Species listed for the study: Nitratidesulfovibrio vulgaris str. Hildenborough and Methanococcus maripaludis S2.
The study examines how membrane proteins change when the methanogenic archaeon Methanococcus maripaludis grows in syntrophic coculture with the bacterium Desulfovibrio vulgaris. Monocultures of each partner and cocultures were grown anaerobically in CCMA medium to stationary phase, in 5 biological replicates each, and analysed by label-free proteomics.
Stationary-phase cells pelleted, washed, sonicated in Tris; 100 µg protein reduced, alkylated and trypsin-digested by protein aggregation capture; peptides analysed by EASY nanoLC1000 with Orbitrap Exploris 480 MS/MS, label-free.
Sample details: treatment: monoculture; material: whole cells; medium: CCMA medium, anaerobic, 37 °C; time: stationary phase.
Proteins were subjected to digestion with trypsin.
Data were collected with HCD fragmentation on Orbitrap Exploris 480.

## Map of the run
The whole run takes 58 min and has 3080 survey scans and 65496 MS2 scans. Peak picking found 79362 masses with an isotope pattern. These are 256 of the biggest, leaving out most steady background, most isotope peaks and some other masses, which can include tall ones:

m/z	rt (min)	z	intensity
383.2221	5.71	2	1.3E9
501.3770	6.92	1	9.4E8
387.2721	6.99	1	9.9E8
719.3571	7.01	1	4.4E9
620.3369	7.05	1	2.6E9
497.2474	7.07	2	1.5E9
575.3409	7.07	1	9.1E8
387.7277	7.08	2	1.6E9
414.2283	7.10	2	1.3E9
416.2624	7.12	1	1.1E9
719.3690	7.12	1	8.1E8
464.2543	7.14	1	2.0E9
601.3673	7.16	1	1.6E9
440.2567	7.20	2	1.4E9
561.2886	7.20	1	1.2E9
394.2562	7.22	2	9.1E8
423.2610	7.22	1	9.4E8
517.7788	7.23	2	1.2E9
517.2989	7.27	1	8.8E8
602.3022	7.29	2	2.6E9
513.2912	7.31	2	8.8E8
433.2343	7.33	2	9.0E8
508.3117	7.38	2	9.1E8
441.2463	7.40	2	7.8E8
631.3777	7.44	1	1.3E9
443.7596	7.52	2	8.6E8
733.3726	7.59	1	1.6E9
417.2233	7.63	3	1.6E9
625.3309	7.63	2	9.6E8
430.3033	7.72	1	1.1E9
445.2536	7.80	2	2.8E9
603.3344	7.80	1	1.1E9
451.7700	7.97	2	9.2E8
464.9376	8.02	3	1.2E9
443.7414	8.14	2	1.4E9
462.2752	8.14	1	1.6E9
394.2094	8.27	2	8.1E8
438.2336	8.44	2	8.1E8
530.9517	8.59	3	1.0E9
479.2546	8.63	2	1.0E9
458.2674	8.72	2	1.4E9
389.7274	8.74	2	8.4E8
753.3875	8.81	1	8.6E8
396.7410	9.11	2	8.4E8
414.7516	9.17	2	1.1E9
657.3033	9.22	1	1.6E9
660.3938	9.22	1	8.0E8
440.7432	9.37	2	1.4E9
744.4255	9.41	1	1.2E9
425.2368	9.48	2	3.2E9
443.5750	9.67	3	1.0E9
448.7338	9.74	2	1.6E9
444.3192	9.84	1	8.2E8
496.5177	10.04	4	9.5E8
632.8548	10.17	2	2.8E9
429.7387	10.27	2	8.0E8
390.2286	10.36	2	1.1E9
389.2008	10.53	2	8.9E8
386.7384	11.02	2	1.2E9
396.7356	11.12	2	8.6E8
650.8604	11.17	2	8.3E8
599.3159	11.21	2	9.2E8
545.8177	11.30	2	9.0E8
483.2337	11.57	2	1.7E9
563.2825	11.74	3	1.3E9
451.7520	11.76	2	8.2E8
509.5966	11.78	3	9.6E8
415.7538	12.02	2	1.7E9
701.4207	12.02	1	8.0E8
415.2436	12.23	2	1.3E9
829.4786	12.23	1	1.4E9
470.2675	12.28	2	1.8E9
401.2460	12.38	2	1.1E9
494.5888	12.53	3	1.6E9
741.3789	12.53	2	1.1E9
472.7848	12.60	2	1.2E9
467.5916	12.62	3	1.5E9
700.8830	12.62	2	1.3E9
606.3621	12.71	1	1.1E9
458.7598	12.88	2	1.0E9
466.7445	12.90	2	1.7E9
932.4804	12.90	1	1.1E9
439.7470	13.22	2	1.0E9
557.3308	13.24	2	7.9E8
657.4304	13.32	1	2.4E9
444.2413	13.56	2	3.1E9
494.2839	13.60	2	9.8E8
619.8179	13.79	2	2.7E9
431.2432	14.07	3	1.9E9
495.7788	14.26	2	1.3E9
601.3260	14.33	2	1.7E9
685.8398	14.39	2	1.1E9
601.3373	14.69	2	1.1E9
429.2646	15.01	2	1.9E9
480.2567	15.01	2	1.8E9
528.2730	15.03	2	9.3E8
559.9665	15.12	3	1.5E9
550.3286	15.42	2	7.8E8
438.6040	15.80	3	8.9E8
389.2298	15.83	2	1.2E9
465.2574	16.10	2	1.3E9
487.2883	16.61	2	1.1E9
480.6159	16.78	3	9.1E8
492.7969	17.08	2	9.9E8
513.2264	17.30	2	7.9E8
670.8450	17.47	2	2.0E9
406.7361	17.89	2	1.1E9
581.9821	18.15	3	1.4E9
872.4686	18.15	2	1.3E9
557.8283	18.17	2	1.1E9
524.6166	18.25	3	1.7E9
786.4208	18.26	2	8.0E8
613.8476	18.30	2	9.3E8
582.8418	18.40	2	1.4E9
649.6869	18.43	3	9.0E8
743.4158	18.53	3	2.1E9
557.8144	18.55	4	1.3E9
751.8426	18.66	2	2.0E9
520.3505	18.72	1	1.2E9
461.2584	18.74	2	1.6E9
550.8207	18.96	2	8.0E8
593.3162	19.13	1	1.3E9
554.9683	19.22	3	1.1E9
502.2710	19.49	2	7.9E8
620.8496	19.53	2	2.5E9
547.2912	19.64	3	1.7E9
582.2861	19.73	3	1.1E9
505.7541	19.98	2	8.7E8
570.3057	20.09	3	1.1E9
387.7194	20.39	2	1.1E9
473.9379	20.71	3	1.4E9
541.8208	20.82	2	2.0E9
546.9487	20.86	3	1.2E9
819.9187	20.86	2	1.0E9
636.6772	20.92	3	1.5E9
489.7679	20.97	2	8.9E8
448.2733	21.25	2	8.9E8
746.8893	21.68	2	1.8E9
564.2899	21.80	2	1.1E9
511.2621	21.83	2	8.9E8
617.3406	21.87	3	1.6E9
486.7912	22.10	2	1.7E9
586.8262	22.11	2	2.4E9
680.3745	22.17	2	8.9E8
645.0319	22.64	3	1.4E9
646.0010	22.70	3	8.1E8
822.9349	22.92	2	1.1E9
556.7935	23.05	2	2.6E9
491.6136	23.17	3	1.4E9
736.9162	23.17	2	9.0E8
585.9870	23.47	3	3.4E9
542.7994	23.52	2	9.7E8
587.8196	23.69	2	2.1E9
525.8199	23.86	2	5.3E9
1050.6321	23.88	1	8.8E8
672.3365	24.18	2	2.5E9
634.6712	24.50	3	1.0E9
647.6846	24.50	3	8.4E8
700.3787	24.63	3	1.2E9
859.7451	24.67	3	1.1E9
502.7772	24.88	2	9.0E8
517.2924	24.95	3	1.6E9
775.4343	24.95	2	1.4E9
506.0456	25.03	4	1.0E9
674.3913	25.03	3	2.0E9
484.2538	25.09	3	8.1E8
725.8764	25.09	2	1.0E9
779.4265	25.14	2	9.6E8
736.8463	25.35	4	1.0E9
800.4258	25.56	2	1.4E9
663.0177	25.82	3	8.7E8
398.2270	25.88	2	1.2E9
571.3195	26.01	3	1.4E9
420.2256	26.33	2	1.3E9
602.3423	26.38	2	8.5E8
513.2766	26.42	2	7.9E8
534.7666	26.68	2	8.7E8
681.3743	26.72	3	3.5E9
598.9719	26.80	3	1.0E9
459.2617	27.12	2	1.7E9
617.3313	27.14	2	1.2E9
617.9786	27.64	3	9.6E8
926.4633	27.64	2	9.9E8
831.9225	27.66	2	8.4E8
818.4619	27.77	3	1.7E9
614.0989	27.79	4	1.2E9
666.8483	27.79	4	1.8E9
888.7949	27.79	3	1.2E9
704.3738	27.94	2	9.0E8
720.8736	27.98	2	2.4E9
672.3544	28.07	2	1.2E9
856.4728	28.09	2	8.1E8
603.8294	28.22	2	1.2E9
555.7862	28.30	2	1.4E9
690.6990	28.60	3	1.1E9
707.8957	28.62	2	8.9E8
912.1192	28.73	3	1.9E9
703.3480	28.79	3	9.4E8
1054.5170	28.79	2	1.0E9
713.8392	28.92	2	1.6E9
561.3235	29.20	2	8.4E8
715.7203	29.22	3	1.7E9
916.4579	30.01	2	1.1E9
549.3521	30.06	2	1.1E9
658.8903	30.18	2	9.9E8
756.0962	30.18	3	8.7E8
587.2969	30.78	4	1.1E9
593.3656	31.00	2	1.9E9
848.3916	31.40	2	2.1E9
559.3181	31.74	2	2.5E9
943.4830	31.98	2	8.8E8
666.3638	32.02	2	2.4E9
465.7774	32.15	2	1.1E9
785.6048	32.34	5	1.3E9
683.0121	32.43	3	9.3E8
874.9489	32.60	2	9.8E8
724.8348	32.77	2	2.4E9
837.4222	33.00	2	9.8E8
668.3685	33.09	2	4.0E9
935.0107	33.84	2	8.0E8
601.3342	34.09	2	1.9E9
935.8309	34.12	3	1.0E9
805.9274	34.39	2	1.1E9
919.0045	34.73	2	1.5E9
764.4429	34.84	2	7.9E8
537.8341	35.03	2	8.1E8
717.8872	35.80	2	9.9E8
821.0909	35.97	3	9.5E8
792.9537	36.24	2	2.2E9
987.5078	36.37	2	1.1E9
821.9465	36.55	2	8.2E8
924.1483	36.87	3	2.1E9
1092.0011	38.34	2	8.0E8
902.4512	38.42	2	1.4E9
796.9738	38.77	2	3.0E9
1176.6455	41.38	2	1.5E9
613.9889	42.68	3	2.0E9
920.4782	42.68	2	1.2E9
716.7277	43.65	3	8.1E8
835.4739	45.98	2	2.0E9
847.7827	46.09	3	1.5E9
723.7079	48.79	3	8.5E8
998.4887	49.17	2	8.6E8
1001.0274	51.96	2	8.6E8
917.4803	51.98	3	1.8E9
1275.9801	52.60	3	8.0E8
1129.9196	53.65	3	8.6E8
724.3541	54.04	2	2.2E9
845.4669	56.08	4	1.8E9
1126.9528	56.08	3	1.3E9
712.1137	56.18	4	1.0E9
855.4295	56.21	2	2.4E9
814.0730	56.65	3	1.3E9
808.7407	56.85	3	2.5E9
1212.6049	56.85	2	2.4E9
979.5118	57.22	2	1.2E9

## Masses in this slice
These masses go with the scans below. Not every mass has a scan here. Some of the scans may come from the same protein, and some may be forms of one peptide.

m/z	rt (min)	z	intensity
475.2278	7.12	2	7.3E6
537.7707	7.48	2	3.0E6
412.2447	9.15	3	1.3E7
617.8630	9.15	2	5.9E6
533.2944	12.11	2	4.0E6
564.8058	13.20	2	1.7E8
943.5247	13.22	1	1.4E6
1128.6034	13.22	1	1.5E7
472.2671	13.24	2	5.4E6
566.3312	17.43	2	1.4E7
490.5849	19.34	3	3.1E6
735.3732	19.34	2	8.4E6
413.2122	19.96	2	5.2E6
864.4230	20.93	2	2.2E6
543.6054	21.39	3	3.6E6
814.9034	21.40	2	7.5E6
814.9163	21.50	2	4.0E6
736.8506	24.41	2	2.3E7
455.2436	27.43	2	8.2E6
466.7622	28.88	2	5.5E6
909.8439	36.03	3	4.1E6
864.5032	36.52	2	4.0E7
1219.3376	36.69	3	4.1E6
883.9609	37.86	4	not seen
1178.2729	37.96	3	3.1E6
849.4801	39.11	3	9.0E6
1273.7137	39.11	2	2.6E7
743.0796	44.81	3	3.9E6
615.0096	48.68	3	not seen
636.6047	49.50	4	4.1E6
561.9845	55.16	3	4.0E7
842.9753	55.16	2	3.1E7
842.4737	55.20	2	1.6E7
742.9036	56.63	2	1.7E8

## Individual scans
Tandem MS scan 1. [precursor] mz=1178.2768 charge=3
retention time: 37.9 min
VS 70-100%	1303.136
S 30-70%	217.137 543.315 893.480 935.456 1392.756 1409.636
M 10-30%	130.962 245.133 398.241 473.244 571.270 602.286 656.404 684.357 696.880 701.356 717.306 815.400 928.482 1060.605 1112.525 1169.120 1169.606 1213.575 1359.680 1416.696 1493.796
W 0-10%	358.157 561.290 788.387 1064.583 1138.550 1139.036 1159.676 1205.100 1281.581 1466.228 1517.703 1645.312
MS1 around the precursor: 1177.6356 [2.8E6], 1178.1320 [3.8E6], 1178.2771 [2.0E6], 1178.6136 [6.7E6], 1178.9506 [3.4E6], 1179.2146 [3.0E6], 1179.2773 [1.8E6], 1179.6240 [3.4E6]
Match: MILDEVNIPVYAQHMDAVTPGSSTGHILPDALK 90%
Peak annotations: {"543.32": "y_5", "656.40": "y_6", "1392.76": "y_14", "696.88": "y_14²⁺", "1493.80": "y_15", "1205.10": "y_23²⁺", "245.13": "b_2", "473.24": "b_4", "602.29": "b_5", "701.36": "b_6", "815.40": "b_7", "928.48": "b_8", "935.46": "b_16²⁺", "217.14": "a_2"}

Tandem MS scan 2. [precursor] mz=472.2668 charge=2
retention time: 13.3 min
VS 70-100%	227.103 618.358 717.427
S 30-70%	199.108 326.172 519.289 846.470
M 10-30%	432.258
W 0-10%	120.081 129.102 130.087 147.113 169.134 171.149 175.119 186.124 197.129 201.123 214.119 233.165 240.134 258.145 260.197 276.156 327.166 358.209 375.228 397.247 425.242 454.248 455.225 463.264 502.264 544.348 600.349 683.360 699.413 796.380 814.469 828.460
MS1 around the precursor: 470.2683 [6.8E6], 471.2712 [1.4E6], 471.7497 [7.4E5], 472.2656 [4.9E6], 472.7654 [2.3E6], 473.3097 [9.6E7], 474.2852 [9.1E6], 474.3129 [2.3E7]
Match: PEVVSGTVR 99%
Peak annotations: {"175.12": "y_1", "432.26": "y_4", "519.29": "y_5", "618.36": "y_6", "717.43": "y_7", "846.47": "y_8", "227.10": "b_2", "326.17": "b_3", "425.24": "b_4", "358.21": "y_3-NH3", "502.26": "y_5-NH3", "600.35": "y_6-H2O", "699.41": "y_7-H2O", "828.46": "y_8-H2O", "199.11": "a_2", "397.25": "a_4", "463.26": "p-H2O²⁺", "201.12": "internal-TV", "240.13": "internal-GTV-H2O", "258.15": "internal-GTV"}

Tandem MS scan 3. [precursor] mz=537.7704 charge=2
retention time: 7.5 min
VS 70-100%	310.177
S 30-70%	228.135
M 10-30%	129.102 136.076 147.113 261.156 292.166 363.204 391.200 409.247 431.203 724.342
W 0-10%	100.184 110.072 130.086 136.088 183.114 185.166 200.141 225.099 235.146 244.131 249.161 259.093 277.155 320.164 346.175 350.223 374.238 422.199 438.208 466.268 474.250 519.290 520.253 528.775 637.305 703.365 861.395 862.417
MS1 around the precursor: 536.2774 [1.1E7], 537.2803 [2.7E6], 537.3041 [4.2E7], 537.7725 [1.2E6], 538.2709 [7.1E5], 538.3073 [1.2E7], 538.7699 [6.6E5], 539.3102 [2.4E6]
Match: no reliable match

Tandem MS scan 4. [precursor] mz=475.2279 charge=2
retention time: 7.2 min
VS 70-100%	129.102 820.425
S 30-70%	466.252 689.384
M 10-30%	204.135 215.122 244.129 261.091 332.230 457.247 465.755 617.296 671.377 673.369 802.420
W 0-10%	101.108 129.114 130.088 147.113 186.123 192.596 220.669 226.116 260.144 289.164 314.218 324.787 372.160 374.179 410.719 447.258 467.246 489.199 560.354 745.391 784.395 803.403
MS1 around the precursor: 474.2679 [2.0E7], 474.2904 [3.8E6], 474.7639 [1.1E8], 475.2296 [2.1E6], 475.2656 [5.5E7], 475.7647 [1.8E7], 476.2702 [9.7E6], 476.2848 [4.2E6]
Match: KMNEGNEK 30%
Peak annotations: {"147.11": "y_1", "260.14": "b_2", "374.18": "b_3", "129.10": "y_1-H2O", "130.09": "y_1-NH3", "101.11": "a_1"}

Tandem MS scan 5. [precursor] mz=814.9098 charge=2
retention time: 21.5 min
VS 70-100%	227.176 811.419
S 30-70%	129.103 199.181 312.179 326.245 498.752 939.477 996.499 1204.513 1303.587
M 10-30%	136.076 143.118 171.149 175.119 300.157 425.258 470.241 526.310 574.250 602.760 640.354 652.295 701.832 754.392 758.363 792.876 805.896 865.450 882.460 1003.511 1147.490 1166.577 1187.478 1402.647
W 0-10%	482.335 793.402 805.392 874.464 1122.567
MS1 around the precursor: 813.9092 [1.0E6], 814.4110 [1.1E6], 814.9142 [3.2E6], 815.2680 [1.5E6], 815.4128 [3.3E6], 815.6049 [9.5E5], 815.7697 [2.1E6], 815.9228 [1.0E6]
Match: ALDYYENTIENKR 90%
Peak annotations: {"175.12": "y_1", "874.46": "y_7", "1003.51": "y_8", "1166.58": "y_9", "300.16": "b_3", "805.90": "p-H2O²⁺", "136.08": "Imm-Y"}

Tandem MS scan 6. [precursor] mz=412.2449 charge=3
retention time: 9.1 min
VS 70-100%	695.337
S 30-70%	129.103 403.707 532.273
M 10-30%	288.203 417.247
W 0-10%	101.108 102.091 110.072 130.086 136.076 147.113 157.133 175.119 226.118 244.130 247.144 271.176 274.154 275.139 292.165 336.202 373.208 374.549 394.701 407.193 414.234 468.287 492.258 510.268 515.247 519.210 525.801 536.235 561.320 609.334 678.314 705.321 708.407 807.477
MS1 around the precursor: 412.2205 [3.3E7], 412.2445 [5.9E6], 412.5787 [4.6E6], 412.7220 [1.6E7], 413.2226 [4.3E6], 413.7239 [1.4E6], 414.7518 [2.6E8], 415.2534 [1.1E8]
Match: IADKVVVHPEK 90%
Peak annotations: {"147.11": "y_1", "373.21": "y_3", "510.27": "y_4", "609.33": "y_5", "708.41": "y_6", "807.48": "y_7", "468.29": "y_8²⁺", "525.80": "y_9²⁺", "561.32": "y_10²⁺", "374.55": "y_10³⁺", "129.10": "y_1-H2O", "130.09": "y_1-NH3", "492.26": "y_4-H2O", "157.13": "a_2", "101.11": "Imm-K", "110.07": "Imm-H"}

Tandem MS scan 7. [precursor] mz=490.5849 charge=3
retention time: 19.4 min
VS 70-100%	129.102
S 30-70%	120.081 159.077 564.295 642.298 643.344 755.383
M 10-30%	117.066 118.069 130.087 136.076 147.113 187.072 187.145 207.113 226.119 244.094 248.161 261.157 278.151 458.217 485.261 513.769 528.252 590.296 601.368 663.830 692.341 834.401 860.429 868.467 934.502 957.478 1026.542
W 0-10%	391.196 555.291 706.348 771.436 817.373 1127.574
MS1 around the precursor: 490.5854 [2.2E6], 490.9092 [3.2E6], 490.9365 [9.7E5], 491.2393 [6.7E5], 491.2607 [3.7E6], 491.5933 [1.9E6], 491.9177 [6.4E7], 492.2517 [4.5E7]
Match: DAGVTGTLLNHSER 99%
Peak annotations: {"391.20": "y_3", "528.25": "y_4", "642.30": "y_5", "755.38": "y_6", "868.47": "y_7", "485.26": "y_8²⁺", "1026.54": "y_9", "513.77": "y_9²⁺", "1127.57": "y_10", "564.30": "y_10²⁺", "187.07": "b_2", "244.09": "b_3", "555.29": "y_10-H2O²⁺", "159.08": "a_2"}

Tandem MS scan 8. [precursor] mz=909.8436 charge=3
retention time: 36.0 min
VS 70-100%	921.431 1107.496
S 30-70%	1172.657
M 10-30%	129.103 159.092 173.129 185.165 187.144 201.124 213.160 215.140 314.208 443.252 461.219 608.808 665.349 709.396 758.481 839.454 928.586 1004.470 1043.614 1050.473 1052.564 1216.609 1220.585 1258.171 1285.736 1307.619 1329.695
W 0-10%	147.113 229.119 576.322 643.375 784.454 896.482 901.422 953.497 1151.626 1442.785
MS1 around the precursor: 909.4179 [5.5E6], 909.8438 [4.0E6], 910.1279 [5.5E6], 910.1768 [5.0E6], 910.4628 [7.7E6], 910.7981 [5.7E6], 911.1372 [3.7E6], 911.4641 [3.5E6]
Match: IVSENKITESDILIEDGIIQKIEK 60% / IVSENKITESDILLEDGIIQKIEK 30%
Peak annotations (first sequence): {"147.11": "y_1", "758.48": "y_6", "928.59": "y_8", "1043.61": "y_9", "1172.66": "y_10", "1285.74": "y_11", "643.38": "y_11²⁺", "1258.17": "y_22²⁺", "213.16": "b_2", "784.45": "b_7", "443.25": "b_8²⁺", "1216.61": "b_11", "608.81": "b_11²⁺", "1329.70": "b_12", "665.35": "b_12²⁺", "1442.79": "b_13", "129.10": "y_1-H2O", "185.17": "a_2"}
Likely also present: TLVEPGEAVGVVAAQSIGEPGTQMTMR (3+, m/z 910.13): b_2 215.14, b_3 314.21, y_8 921.43, b_10 953.50, y_9 1050.47, b_11 1052.56, y_10 1107.50, b_12 1151.63, y_11 1220.59, y_12 1307.62

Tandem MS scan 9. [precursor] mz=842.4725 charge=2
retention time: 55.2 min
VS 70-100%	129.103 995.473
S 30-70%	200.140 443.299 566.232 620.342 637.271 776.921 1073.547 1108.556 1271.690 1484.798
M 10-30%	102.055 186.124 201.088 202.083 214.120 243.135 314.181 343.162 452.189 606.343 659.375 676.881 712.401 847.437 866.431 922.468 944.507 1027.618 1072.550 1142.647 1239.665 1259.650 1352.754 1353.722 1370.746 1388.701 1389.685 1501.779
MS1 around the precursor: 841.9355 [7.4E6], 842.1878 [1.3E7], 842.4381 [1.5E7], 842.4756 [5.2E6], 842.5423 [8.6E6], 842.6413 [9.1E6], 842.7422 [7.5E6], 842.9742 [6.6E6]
Match: AKNVEDAIRELIAEI 99%
Peak annotations: {"1027.62": "y_9", "1142.65": "y_10", "1271.69": "y_11", "1370.75": "y_12", "1484.80": "y_13", "200.14": "b_2", "314.18": "b_3", "1239.67": "b_11", "620.34": "b_11²⁺", "1352.75": "b_12", "676.88": "b_12²⁺", "712.40": "b_13²⁺", "776.92": "b_14²⁺", "243.14": "y_2-H2O", "1353.72": "y_12-NH3", "343.16": "internal-NVE", "102.06": "Imm-E"}
Likely also present: KLSFSSSEEIISNVENVLESVEGEVSEPAKK (4+, m/z 841.93): y_4 443.30, y_6 659.38, b_8 866.43, y_9 944.51, b_9 995.47, y_10 1073.55, b_10 1108.56, y_12 1259.65, y_13 1388.70, y_14 1501.78

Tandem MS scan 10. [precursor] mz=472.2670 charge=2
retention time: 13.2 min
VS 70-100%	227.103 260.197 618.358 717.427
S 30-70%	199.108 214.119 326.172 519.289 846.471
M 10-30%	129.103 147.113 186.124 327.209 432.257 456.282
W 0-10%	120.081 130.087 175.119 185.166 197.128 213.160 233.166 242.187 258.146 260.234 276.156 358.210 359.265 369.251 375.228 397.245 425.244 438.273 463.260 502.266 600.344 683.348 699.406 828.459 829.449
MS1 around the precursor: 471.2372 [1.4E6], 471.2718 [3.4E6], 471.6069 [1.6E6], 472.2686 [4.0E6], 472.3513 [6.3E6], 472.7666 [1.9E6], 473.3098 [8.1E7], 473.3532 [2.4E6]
The same precursor as scan 2 and at about the same time. Recurring here: scan 2's b_3, b_4, y_1, y_4, y_5, y_6, y_7 and y_8.
Match: PEVVSGTVR 99%
Peak annotations: {"175.12": "y_1", "432.26": "y_4", "519.29": "y_5", "618.36": "y_6", "717.43": "y_7", "846.47": "y_8", "227.10": "b_2", "326.17": "b_3", "425.24": "b_4", "358.21": "y_3-NH3", "502.27": "y_5-NH3", "600.34": "y_6-H2O", "828.46": "y_8-H2O", "829.45": "y_8-NH3", "199.11": "a_2", "397.25": "a_4", "463.26": "p-H2O²⁺", "258.15": "internal-GTV"}

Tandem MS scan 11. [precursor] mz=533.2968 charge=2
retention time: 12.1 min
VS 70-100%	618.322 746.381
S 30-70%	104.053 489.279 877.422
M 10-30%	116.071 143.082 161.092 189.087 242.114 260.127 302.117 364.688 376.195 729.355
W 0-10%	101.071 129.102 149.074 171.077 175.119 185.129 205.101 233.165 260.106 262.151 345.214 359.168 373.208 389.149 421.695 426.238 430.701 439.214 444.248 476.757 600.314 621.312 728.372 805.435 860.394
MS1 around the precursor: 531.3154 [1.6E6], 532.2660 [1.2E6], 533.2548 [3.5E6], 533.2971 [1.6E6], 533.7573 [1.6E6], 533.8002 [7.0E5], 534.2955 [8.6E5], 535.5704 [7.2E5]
Match: IFAIHAEHK 60% / LFAIHAEHK 30%
Peak annotations (first sequence): {"621.31": "y_5", "805.44": "y_7", "476.76": "y_8²⁺", "129.10": "y_1-H2O", "233.17": "a_2"}
Likely also present: STMQELNSR (2+, m/z 533.25): y_1 175.12, b_2 189.09, y_2 262.15, y_3 376.20, y_4 489.28, y_5 618.32, y_6 746.38, y_7 877.42

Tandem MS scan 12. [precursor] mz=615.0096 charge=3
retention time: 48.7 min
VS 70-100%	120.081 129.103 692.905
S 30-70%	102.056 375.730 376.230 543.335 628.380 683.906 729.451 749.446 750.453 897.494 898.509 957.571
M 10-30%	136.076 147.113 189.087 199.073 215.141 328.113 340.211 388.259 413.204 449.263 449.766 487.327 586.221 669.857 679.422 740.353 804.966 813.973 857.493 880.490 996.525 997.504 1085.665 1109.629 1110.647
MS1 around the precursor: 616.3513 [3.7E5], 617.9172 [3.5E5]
Match: ESEIEAVKEVLEVLQK 99%
Peak annotations: {"147.11": "y_1", "388.26": "y_3", "487.33": "y_4", "729.45": "y_6", "957.57": "y_8", "1085.67": "y_9", "543.34": "y_9²⁺", "628.38": "y_11²⁺", "692.91": "y_12²⁺", "749.45": "y_13²⁺", "813.97": "y_14²⁺", "857.49": "y_15²⁺", "129.10": "y_1-H2O", "683.91": "y_12-H2O²⁺", "804.97": "y_14-H2O²⁺", "199.07": "b_2-H2O", "328.11": "b_3-H2O", "740.35": "b_7-H2O", "997.50": "b_9-H2O", "669.86": "b_12-H2O²⁺", "102.06": "a_1", "189.09": "a_2"}

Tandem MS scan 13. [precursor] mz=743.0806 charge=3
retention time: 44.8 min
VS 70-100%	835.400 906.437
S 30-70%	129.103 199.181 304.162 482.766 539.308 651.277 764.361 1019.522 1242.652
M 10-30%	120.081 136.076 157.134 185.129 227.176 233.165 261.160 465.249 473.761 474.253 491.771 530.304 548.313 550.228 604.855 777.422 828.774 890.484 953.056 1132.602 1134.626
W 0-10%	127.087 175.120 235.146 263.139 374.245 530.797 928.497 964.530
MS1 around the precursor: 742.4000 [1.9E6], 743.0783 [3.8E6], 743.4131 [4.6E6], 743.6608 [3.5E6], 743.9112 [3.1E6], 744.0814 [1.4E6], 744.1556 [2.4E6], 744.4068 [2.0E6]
Match: QIKNPNVSTLLIAAITMDER 99%
Peak annotations: {"175.12": "y_1", "304.16": "y_2", "550.23": "y_4", "651.28": "y_5", "764.36": "y_6", "835.40": "y_7", "906.44": "y_8", "1019.52": "y_9", "1132.60": "y_10", "491.77": "b_9²⁺", "548.31": "b_10²⁺", "604.86": "b_11²⁺", "777.42": "b_7-NH3", "964.53": "b_9-H2O", "482.77": "b_9-H2O²⁺", "539.31": "b_10-H2O²⁺", "157.13": "internal-IA-CO", "185.13": "internal-IA", "199.18": "internal-LL-CO", "227.18": "internal-LL"}

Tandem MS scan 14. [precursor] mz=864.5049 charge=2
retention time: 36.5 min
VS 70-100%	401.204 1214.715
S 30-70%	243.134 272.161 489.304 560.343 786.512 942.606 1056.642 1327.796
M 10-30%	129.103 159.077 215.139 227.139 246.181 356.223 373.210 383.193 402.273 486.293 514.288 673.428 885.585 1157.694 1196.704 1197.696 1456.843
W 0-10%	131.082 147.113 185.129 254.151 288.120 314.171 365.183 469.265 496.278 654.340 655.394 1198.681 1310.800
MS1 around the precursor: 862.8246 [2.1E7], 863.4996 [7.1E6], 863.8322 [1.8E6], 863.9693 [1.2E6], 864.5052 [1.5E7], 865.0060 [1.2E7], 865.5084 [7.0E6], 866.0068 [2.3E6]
Match: SALELGTNGVLLASGVVK 99%
Peak annotations: {"147.11": "y_1", "246.18": "y_2", "402.27": "y_4", "489.30": "y_5", "560.34": "y_6", "673.43": "y_7", "786.51": "y_8", "885.59": "y_9", "942.61": "y_10", "1056.64": "y_11", "1157.69": "y_12", "1214.72": "y_13", "1327.80": "y_14", "1456.84": "y_15", "159.08": "b_2", "272.16": "b_3", "401.20": "b_4", "514.29": "b_5", "129.10": "y_1-H2O", "1196.70": "y_13-H2O", "1197.70": "y_13-NH3", "655.39": "y_14-H2O²⁺", "254.15": "b_3-H2O", "383.19": "b_4-H2O", "496.28": "b_5-H2O", "654.34": "b_7-H2O", "131.08": "a_2", "373.21": "a_4", "486.29": "a_5", "185.13": "internal-AL", "215.14": "internal-LE-CO", "243.13": "internal-LE", "314.17": "internal-ALE"}

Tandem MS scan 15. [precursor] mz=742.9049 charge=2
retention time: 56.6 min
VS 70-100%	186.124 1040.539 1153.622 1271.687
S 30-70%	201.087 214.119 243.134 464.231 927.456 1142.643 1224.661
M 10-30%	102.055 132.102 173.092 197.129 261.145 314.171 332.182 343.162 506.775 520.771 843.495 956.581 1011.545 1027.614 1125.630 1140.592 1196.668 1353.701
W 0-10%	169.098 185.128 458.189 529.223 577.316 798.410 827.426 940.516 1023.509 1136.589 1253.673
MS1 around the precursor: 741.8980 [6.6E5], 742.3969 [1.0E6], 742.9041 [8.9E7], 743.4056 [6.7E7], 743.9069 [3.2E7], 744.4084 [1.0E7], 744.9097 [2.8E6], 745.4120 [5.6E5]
Compared with scan 9, this peptide measures about 199.14 Da lighter. The peaks in common include that scan's y_9, y_10 and y_11. Moved by the same mass, divided by the ion's charge: scan 9's b_11 to 1040.54 (b_9 here), b_11²⁺ to 520.77 (b_9²⁺ here), b_12 to 1153.62 (b_10 here), b_12²⁺ to 577.32 (b_10²⁺ here).
Match: NVEDAIRELIAEI 99%
Peak annotations: {"132.10": "y_1", "261.15": "y_2", "332.18": "y_3", "843.50": "y_7", "956.58": "y_8", "1027.61": "y_9", "1142.64": "y_10", "1271.69": "y_11", "214.12": "b_2", "343.16": "b_3", "458.19": "b_4", "529.22": "b_5", "798.41": "b_7", "927.46": "b_8", "464.23": "b_8²⁺", "1040.54": "b_9", "520.77": "b_9²⁺", "1153.62": "b_10", "577.32": "b_10²⁺", "1224.66": "b_11", "1353.70": "b_12", "243.13": "y_2-H2O", "314.17": "y_3-H2O", "1253.67": "y_11-H2O", "1023.51": "b_9-NH3", "1136.59": "b_10-NH3", "186.12": "a_2", "1125.63": "a_10", "1196.67": "a_11", "173.09": "internal-AE-CO", "185.13": "internal-AI", "201.09": "internal-AE", "102.06": "Imm-E"}

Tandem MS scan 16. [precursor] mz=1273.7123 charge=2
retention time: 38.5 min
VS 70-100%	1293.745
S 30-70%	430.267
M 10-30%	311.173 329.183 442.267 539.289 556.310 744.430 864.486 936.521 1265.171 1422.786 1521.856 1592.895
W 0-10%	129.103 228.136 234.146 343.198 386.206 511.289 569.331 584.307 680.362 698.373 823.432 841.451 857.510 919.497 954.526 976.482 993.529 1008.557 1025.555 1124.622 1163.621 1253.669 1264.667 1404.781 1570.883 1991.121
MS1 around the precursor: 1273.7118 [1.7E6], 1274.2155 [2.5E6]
Match: AVSALNPTSIAVEPPELIGSGIPVSK 90%
Peak annotations: {"234.15": "y_2", "430.27": "y_4", "744.43": "y_8", "857.51": "y_9", "1293.75": "y_13", "1422.79": "y_14", "1521.86": "y_15", "1592.90": "y_16", "1991.12": "y_20", "329.18": "b_4", "442.27": "b_5", "556.31": "b_6", "841.45": "b_9", "954.53": "b_10", "1253.67": "b_13", "129.10": "y_1-H2O", "1404.78": "y_14-H2O", "311.17": "b_4-H2O", "539.29": "b_6-NH3", "823.43": "b_9-H2O", "936.52": "b_10-H2O", "228.14": "internal-LN", "386.21": "internal-SALN", "569.33": "internal-PTSIAV"}

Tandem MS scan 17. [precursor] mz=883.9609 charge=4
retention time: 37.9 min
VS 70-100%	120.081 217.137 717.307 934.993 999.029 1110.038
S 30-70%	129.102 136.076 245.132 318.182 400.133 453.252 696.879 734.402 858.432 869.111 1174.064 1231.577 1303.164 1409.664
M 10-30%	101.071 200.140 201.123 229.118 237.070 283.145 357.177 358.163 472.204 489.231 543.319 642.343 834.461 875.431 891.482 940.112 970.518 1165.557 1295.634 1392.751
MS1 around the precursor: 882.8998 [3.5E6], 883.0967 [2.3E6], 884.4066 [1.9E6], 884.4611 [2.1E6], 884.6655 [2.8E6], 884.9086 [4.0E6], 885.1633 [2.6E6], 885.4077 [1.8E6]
The same neutral mass as scan 1, in a different charge state and at about the same time. The peaks in common include that scan's b_2, y_5, y_14 and y_14²⁺.
Match: MILDEVNIPVYAQHMDAVTPGSSTGHILPDALK 60%
Peak annotations: {"543.32": "y_5", "1392.75": "y_14", "696.88": "y_14²⁺", "1303.16": "y_25²⁺", "869.11": "y_25³⁺", "245.13": "b_2", "129.10": "y_1-H2O", "217.14": "a_2", "358.16": "internal-LDE", "101.07": "Imm-Q", "136.08": "Imm-Y"}

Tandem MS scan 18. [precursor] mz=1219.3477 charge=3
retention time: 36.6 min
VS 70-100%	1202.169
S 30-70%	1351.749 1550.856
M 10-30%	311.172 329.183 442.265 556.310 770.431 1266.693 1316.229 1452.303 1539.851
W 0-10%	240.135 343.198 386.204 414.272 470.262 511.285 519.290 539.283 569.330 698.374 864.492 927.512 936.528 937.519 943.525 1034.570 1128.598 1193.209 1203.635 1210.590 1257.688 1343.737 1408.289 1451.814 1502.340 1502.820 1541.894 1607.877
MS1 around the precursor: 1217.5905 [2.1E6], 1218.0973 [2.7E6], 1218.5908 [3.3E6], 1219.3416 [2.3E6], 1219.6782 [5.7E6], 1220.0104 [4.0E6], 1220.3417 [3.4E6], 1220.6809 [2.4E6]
Relative to scan 16, this peptide measures about 1109.61 Da heavier. Recurring here: that scan's b_4, b_5 and b_6. Moved by the same mass: that scan's y_2 to 1343.74 (y_13 here), y_4 to 1539.85 (y_15 here).
Match: AVSALNPTSIAVEPPELIGSGIPVSKANPEVVSGTVR 90%
Peak annotations: {"519.29": "y_5", "943.53": "y_9", "1128.60": "y_11", "1343.74": "y_13", "1539.85": "y_15", "770.43": "y_15²⁺", "927.51": "y_19²⁺", "1202.17": "y_24²⁺", "1266.69": "y_25²⁺", "1316.23": "y_26²⁺", "1351.75": "y_27²⁺", "1408.29": "y_28²⁺", "1451.81": "y_29²⁺", "1502.34": "y_30²⁺", "1550.86": "y_31²⁺", "1607.88": "y_32²⁺", "329.18": "b_4", "442.27": "b_5", "556.31": "b_6", "1257.69": "y_25-H2O²⁺", "240.14": "b_3-H2O", "311.17": "b_4-H2O", "539.28": "b_6-NH3", "936.53": "b_10-H2O", "414.27": "a_5", "343.20": "internal-VVSG", "386.20": "internal-SALN", "470.26": "internal-PTSIA", "569.33": "internal-PTSIAV", "1452.30": "y_29²⁺ M+1"}

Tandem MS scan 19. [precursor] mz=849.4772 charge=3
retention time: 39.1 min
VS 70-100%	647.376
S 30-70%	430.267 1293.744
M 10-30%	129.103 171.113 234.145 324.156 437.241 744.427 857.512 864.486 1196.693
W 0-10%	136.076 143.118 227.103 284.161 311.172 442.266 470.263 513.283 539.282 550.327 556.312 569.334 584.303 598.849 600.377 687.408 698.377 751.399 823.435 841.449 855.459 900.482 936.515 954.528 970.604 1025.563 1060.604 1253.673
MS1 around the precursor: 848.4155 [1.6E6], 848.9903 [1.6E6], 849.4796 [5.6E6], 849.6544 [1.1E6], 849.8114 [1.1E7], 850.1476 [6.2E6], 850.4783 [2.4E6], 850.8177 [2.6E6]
Same neutral mass as scan 16, at another charge. The peaks in common include scan 16's b_9, b_10, b_13, y_2, y_4, y_8, y_9 and y_13.
Match: AVSALNPTSIAVEPPELIGSGIPVSK 99%
Peak annotations: {"234.15": "y_2", "430.27": "y_4", "600.38": "y_6", "687.41": "y_7", "744.43": "y_8", "857.51": "y_9", "970.60": "y_10", "550.33": "y_11²⁺", "1196.69": "y_12", "598.85": "y_12²⁺", "1293.74": "y_13", "647.38": "y_13²⁺", "171.11": "b_2", "442.27": "b_5", "556.31": "b_6", "841.45": "b_9", "954.53": "b_10", "1025.56": "b_11", "1253.67": "b_13", "129.10": "y_1-H2O", "311.17": "b_4-H2O", "539.28": "b_6-NH3", "823.44": "b_9-H2O", "936.52": "b_10-H2O", "143.12": "a_2", "227.10": "internal-EP", "284.16": "internal-PVS", "324.16": "internal-EPP", "437.24": "internal-PPEL", "470.26": "internal-PTSIA", "569.33": "internal-PTSIAV"}

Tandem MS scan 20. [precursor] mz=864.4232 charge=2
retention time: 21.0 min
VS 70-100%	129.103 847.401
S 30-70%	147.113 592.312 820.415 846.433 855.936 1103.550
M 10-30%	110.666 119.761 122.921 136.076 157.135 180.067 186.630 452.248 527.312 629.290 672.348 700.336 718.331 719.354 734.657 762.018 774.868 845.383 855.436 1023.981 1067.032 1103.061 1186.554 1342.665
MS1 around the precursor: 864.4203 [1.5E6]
Match: unassigned

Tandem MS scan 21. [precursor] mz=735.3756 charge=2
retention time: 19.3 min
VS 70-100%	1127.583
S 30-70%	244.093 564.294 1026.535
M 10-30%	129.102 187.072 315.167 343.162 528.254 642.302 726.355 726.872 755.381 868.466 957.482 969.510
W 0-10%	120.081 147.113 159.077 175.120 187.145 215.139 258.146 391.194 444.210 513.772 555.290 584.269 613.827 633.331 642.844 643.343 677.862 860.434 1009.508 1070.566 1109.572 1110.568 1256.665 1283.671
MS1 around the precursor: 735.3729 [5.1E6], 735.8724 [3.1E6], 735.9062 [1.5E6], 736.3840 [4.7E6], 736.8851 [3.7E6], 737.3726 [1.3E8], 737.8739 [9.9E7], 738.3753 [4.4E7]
Same neutral mass as scan 7, in a different charge state and at about the same time. Recurring here: scan 7's y_4, y_5, y_6, y_7, y_9, y_9²⁺, y_10 and y_10²⁺.
Match: DAGVTGTLLNHSER 99%
Peak annotations: {"175.12": "y_1", "391.19": "y_3", "528.25": "y_4", "642.30": "y_5", "755.38": "y_6", "868.47": "y_7", "969.51": "y_8", "1026.54": "y_9", "513.77": "y_9²⁺", "1127.58": "y_10", "564.29": "y_10²⁺", "613.83": "y_11²⁺", "1283.67": "y_12", "677.86": "y_13²⁺", "187.07": "b_2", "244.09": "b_3", "343.16": "b_4", "444.21": "b_5", "1009.51": "y_9-NH3", "1109.57": "y_10-H2O", "555.29": "y_10-H2O²⁺", "633.33": "y_12-H2O²⁺", "584.27": "b_7-H2O", "159.08": "a_2", "315.17": "a_4", "187.15": "internal-TL-CO", "215.14": "internal-TL", "258.15": "internal-GVT", "1110.57": "y_10-H2O M+1"}

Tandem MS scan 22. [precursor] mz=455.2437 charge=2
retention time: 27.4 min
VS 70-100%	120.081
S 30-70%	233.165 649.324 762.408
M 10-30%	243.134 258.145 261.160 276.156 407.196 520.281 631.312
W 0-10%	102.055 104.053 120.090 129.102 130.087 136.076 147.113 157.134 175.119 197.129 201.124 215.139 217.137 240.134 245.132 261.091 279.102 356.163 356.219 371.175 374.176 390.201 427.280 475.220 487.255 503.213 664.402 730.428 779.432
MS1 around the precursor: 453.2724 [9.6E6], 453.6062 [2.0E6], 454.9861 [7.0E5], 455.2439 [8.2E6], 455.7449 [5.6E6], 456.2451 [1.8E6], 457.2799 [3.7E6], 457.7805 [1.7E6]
Match: FLEIMEK 99%
Peak annotations: {"147.11": "y_1", "276.16": "y_2", "407.20": "y_3", "520.28": "y_4", "649.32": "y_5", "762.41": "y_6", "261.16": "b_2", "390.20": "b_3", "129.10": "y_1-H2O", "130.09": "y_1-NH3", "258.15": "y_2-H2O", "631.31": "y_5-H2O", "233.17": "a_2", "215.14": "internal-LE-CO", "217.14": "internal-IM-CO", "243.13": "internal-LE", "245.13": "internal-IM", "261.09": "internal-ME", "356.16": "internal-EIM-H2O", "356.22": "internal-LEI", "374.18": "internal-EIM", "102.06": "Imm-E", "104.05": "Imm-M", "120.08": "Imm-F"}

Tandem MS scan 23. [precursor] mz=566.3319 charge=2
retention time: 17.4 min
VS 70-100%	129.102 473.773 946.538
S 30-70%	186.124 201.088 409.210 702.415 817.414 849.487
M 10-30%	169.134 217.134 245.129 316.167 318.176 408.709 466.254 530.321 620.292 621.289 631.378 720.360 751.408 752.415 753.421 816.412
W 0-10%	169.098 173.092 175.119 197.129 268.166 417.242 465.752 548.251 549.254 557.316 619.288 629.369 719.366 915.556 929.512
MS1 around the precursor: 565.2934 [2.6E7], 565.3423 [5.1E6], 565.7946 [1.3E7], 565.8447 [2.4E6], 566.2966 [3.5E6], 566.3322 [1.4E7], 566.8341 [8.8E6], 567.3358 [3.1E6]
Match: GKPFATLVNGK 99%
Peak annotations: {"318.18": "y_3", "417.24": "y_4", "631.38": "y_6", "702.42": "y_7", "849.49": "y_8", "946.54": "y_9", "473.77": "y_9²⁺", "186.12": "b_2", "129.10": "y_1-H2O", "929.51": "y_9-NH3", "169.10": "b_2-NH3", "173.09": "internal-AT", "217.13": "internal-PF-CO", "245.13": "internal-PF", "316.17": "internal-PFA", "629.37": "internal-PFATLV"}

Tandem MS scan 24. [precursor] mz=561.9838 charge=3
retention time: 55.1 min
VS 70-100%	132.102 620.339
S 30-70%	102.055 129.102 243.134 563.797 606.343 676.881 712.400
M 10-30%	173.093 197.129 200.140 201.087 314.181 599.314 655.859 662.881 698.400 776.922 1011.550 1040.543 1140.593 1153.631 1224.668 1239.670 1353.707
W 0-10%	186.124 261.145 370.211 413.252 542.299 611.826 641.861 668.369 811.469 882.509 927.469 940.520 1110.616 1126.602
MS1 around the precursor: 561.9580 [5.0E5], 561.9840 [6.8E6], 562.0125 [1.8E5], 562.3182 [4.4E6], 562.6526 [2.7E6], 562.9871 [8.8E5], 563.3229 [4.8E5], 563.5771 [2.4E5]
The same neutral mass as scan 9, in a different charge state and at about the same time. Recurring here: scan 9's b_2, b_3, b_11, b_11²⁺, b_12²⁺, b_13²⁺ and b_14²⁺.
Match: AKNVEDAIRELIAEI 99%
Peak annotations: {"132.10": "y_1", "261.15": "y_2", "200.14": "b_2", "314.18": "b_3", "413.25": "b_4", "542.30": "b_5", "563.80": "b_10²⁺", "1239.67": "b_11", "620.34": "b_11²⁺", "676.88": "b_12²⁺", "712.40": "b_13²⁺", "776.92": "b_14²⁺", "243.13": "y_2-H2O", "611.83": "b_11-NH3²⁺", "668.37": "b_12-NH3²⁺", "173.09": "internal-AE-CO", "201.09": "internal-AE", "102.06": "Imm-E"}

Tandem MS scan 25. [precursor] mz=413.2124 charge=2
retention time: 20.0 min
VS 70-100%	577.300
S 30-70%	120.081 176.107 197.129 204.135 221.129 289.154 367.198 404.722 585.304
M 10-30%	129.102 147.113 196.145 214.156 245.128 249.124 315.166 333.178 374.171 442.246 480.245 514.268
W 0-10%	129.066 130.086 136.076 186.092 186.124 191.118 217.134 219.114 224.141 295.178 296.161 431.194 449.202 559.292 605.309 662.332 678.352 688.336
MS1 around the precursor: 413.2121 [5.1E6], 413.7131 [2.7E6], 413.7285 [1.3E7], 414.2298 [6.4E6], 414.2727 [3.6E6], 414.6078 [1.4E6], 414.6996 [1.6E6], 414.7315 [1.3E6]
Match: FTPFEGK 99%
Peak annotations: {"147.11": "y_1", "204.14": "y_2", "333.18": "y_3", "480.25": "y_4", "577.30": "y_5", "289.15": "y_5²⁺", "678.35": "y_6", "249.12": "b_2", "129.10": "y_1-H2O", "130.09": "y_1-NH3", "186.12": "y_2-H2O", "315.17": "y_3-H2O", "559.29": "y_5-H2O", "221.13": "a_2", "217.13": "internal-PF-CO", "245.13": "internal-PF", "374.17": "internal-PFE", "431.19": "internal-PFEG", "120.08": "Imm-F"}

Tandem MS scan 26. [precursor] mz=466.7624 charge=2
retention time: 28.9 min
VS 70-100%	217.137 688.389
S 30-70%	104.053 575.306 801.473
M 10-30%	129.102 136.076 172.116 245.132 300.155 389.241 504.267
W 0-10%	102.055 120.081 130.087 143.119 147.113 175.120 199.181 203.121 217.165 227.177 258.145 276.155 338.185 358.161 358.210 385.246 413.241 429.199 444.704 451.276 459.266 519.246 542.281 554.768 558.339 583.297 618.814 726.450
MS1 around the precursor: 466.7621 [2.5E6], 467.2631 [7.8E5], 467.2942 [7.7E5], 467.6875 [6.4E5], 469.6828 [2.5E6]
Match: MLLADLEK 50% / MILADLEK 50%
Peak annotations (first sequence): {"147.11": "y_1", "276.16": "y_2", "389.24": "y_3", "504.27": "y_4", "575.31": "y_5", "688.39": "y_6", "801.47": "y_7", "245.13": "b_2", "129.10": "y_1-H2O", "130.09": "y_1-NH3", "258.15": "y_2-H2O", "217.14": "a_2", "199.18": "internal-LL-CO", "227.18": "internal-LL", "300.16": "internal-LAD", "358.16": "internal-DLE", "413.24": "internal-LLAD", "429.20": "internal-ADLE", "102.06": "Imm-E", "104.05": "Imm-M"}

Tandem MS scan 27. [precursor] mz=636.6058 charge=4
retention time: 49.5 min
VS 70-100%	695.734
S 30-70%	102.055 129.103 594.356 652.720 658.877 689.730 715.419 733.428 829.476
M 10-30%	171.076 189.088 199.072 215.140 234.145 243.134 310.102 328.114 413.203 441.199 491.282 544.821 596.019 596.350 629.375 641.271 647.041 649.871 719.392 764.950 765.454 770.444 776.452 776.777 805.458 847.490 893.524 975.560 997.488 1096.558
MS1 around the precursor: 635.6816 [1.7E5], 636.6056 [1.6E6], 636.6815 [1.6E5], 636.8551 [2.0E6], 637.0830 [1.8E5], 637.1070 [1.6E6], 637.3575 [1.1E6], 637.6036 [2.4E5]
Match: ESEIEAVKEVLEVLQKIDKESK 99%
Peak annotations: {"234.15": "y_2", "491.28": "y_4", "719.39": "y_6", "847.49": "y_7", "975.56": "y_8", "544.82": "y_9²⁺", "594.36": "y_10²⁺", "658.88": "y_11²⁺", "715.42": "y_12²⁺", "764.95": "y_13²⁺", "829.48": "y_14²⁺", "893.52": "y_15²⁺", "596.02": "y_15³⁺", "652.72": "y_17³⁺", "695.73": "y_18³⁺", "733.43": "y_19³⁺", "805.46": "y_21³⁺", "129.10": "y_1-H2O", "649.87": "y_11-H2O²⁺", "199.07": "b_2-H2O", "328.11": "b_3-H2O", "441.20": "b_4-H2O", "997.49": "b_9-H2O", "1096.56": "b_10-H2O", "102.06": "a_1", "189.09": "a_2", "215.14": "internal-EI-CO", "243.13": "internal-EI", "596.35": "y_15³⁺ M+1", "765.45": "y_13²⁺ M+1"}

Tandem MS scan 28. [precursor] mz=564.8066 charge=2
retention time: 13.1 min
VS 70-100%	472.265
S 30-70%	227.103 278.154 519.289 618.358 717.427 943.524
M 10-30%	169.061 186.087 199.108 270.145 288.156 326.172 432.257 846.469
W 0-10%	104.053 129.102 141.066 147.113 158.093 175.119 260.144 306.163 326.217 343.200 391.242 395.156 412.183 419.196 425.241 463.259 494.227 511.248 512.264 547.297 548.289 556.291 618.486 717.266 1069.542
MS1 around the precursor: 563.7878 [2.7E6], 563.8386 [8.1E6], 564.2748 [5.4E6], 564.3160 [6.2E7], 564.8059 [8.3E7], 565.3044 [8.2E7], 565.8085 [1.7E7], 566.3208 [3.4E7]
Compared with scan 10, this peptide measures about 185.08 Da heavier. The peaks in common include that scan's y_1, y_4, y_5, y_6, y_7 and y_8. Moved by the same mass: scan 10's b_2 to 412.18 (b_4 here), b_3 to 511.25 (b_5 here).
Match: ANPEVVSGTVR 99%
Peak annotations: {"175.12": "y_1", "432.26": "y_4", "519.29": "y_5", "618.36": "y_6", "717.43": "y_7", "846.47": "y_8", "943.52": "y_9", "472.27": "y_9²⁺", "186.09": "b_2", "412.18": "b_4", "511.25": "b_5", "463.26": "y_9-H2O²⁺", "169.06": "b_2-NH3", "395.16": "b_4-NH3", "494.23": "b_5-NH3", "158.09": "a_2", "556.29": "p-NH3²⁺", "199.11": "internal-PE-CO", "227.10": "internal-PE", "326.17": "internal-PEV", "343.20": "internal-VVSG", "425.24": "internal-PEVV"}

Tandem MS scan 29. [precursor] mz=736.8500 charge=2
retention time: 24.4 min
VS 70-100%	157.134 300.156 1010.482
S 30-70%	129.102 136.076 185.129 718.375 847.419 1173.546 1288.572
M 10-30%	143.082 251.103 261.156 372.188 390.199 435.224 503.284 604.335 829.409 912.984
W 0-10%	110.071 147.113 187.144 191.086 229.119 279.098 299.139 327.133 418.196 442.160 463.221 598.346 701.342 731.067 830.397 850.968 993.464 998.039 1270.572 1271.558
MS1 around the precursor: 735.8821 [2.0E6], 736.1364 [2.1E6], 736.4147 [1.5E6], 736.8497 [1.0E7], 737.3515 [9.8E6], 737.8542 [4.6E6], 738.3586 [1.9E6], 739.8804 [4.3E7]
Match: ALDYYENTIENK 99%
Peak annotations: {"147.11": "y_1", "261.16": "y_2", "390.20": "y_3", "503.28": "y_4", "604.34": "y_5", "718.38": "y_6", "847.42": "y_7", "1010.48": "y_8", "1173.55": "y_9", "1288.57": "y_10", "185.13": "b_2", "300.16": "b_3", "463.22": "b_4", "129.10": "y_1-H2O", "372.19": "y_3-H2O", "829.41": "y_7-H2O", "830.40": "y_7-NH3", "993.46": "y_8-NH3", "1270.57": "y_10-H2O", "157.13": "a_2", "435.22": "a_4", "229.12": "internal-LD", "251.10": "internal-DY-CO", "279.10": "internal-DY", "299.14": "internal-YY-CO", "327.13": "internal-YY", "442.16": "internal-DYY", "136.08": "Imm-Y"}

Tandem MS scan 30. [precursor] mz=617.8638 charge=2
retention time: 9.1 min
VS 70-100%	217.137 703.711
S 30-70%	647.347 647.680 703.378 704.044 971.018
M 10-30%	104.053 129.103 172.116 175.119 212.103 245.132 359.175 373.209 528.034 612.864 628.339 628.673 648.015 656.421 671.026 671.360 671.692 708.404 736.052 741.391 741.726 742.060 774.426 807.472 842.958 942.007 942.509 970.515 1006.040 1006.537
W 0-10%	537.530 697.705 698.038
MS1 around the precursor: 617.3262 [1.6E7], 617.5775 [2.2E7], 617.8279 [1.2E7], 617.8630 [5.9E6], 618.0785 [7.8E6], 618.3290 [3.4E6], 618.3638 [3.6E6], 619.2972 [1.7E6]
The same neutral mass as scan 6, in a different charge state and at about the same time. The peaks in common include scan 6's y_3, y_6 and y_7.
Match: IADKVVVHPEK 90%
Peak annotations: {"373.21": "y_3", "708.40": "y_6", "807.47": "y_7", "129.10": "y_1-H2O"}

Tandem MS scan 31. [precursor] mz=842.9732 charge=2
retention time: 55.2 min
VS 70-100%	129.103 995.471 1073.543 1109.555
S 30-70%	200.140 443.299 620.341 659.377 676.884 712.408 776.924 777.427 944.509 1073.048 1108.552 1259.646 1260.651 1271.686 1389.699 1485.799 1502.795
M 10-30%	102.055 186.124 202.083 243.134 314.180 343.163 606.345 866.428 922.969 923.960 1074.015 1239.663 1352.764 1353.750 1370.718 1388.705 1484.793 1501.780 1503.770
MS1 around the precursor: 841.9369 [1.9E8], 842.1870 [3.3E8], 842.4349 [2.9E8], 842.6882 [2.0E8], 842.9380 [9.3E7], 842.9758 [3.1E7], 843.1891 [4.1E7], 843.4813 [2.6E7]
Match: AKNVEDAIRELIAEI as its M+1 isotope 99%
Peak annotations: {"1271.69": "y_11", "1484.79": "y_13", "200.14": "b_2", "314.18": "b_3", "1239.66": "b_11", "620.34": "b_11²⁺", "1352.76": "b_12", "676.88": "b_12²⁺", "712.41": "b_13²⁺", "776.92": "b_14²⁺", "243.13": "y_2-H2O", "1353.75": "y_12-NH3", "1109.56": "b_10-NH3", "343.16": "internal-NVE", "102.06": "Imm-E", "777.43": "b_14²⁺ M+1", "1485.80": "y_13 M+1"}

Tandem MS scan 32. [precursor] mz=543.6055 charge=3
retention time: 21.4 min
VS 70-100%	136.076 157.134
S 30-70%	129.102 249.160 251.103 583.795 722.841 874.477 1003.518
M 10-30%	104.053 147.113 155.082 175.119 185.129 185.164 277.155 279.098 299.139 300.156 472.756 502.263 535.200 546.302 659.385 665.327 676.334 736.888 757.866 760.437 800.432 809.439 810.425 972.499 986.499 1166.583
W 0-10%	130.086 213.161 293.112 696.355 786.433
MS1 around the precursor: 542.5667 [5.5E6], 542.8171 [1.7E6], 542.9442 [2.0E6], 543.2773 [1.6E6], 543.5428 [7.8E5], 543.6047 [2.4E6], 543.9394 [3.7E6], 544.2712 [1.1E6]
The same neutral mass as scan 5, in a different charge state and at about the same time. Recurring here: that scan's b_3, y_1, y_7, y_8 and y_9.
Match: ALDYYENTIENKR 99%
Peak annotations: {"175.12": "y_1", "546.30": "y_4", "659.39": "y_5", "760.44": "y_6", "874.48": "y_7", "1003.52": "y_8", "502.26": "y_8²⁺", "1166.58": "y_9", "583.80": "y_9²⁺", "665.33": "y_10²⁺", "722.84": "y_11²⁺", "185.13": "b_2", "300.16": "b_3", "986.50": "y_8-NH3", "157.13": "a_2", "251.10": "internal-DY-CO", "279.10": "internal-DY", "293.11": "internal-YE", "136.08": "Imm-Y"}

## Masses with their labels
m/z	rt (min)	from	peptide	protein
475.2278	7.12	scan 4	KMNEGNEK (only a guess)	a variant or close relative of pyrC, if the peptide is right
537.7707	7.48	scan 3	unknown	-
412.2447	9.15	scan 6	IADKVVVHPEK	porF
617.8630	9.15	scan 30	IADKVVVHPEK	porF
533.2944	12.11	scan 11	IFAIHAEHK (I or L uncertain)	pyrC
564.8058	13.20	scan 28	ANPEVVSGTVR	tpiA
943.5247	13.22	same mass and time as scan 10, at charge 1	PEVVSGTVR	tpiA
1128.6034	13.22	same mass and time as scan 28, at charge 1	ANPEVVSGTVR	tpiA
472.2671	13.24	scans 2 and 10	PEVVSGTVR	tpiA
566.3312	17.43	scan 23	GKPFATLVNGK	pyrC
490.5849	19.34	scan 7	DAGVTGTLLNHSER	tpiA
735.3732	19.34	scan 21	DAGVTGTLLNHSER	tpiA
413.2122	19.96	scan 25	FTPFEGK	pyrC
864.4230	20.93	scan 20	unknown	-
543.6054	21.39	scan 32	ALDYYENTIENKR	porF
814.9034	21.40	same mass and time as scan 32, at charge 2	ALDYYENTIENKR	porF
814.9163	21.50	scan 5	ALDYYENTIENKR	porF
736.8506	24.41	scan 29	ALDYYENTIENK	porF
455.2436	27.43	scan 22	FLEIMEK	YutG/PgpA domain-containing protein (Q6LWV7)
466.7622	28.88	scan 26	MLLADLEK (I or L uncertain)	tpiA
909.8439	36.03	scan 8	IVSENKITESDILIEDGIIQKIEK (I or L uncertain)	pyrC
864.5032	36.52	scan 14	SALELGTNGVLLASGVVK	tpiA
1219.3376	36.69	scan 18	AVSALNPTSIAVEPPELIGSGIPVSKANPEVVSGTVR	tpiA
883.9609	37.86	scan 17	MILDEVNIPVYAQHMDAVTPGSSTGHILPDALK (uncertain)	tpiA, if the peptide is right
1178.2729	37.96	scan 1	MILDEVNIPVYAQHMDAVTPGSSTGHILPDALK	tpiA
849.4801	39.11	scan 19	AVSALNPTSIAVEPPELIGSGIPVSK	tpiA
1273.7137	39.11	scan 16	AVSALNPTSIAVEPPELIGSGIPVSK	tpiA
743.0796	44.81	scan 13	QIKNPNVSTLLIAAITMDER	YutG/PgpA domain-containing protein (Q6LWV7)
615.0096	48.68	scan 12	ESEIEAVKEVLEVLQK	pyrC
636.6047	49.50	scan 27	ESEIEAVKEVLEVLQKIDKESK	pyrC
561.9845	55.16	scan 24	AKNVEDAIRELIAEI	tpiA
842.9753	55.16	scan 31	AKNVEDAIRELIAEI as its M+1 isotope	tpiA
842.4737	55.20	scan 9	AKNVEDAIRELIAEI	tpiA
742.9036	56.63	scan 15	NVEDAIRELIAEI	tpiA

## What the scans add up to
- Scans 1, 2, 7, 9, 10, 14, 15, 16, 18, 19, 21, 24, 26, 28 and 31: 10 peptides of Triosephosphate isomerase (tpiA, Q6LZE2). These scans cover residues 1-47, 49-56, 80-116 and 141-173 of its 173 residues. Scan 17 may belong here too.
- Scans 5, 6, 29, 30 and 32: 3 peptides of Ferredoxin (porF, Q6LX50). These scans cover residues 55-65 and 112-124 of its 138 residues.
- Scans 8, 11, 12, 23, 25 and 27: 6 peptides of Dihydroorotase (pyrC, Q6LYI2). These scans cover residues 9-32, 164-172, 197-218, 394-400 and 404-414 of its 418 residues. Scan 4 may belong here too.
- Scans 13 and 22: 2 peptides of YutG/PgpA domain-containing protein (MMP1597, Q6LWV7). These scans cover residues 64-90 of its 169 residues.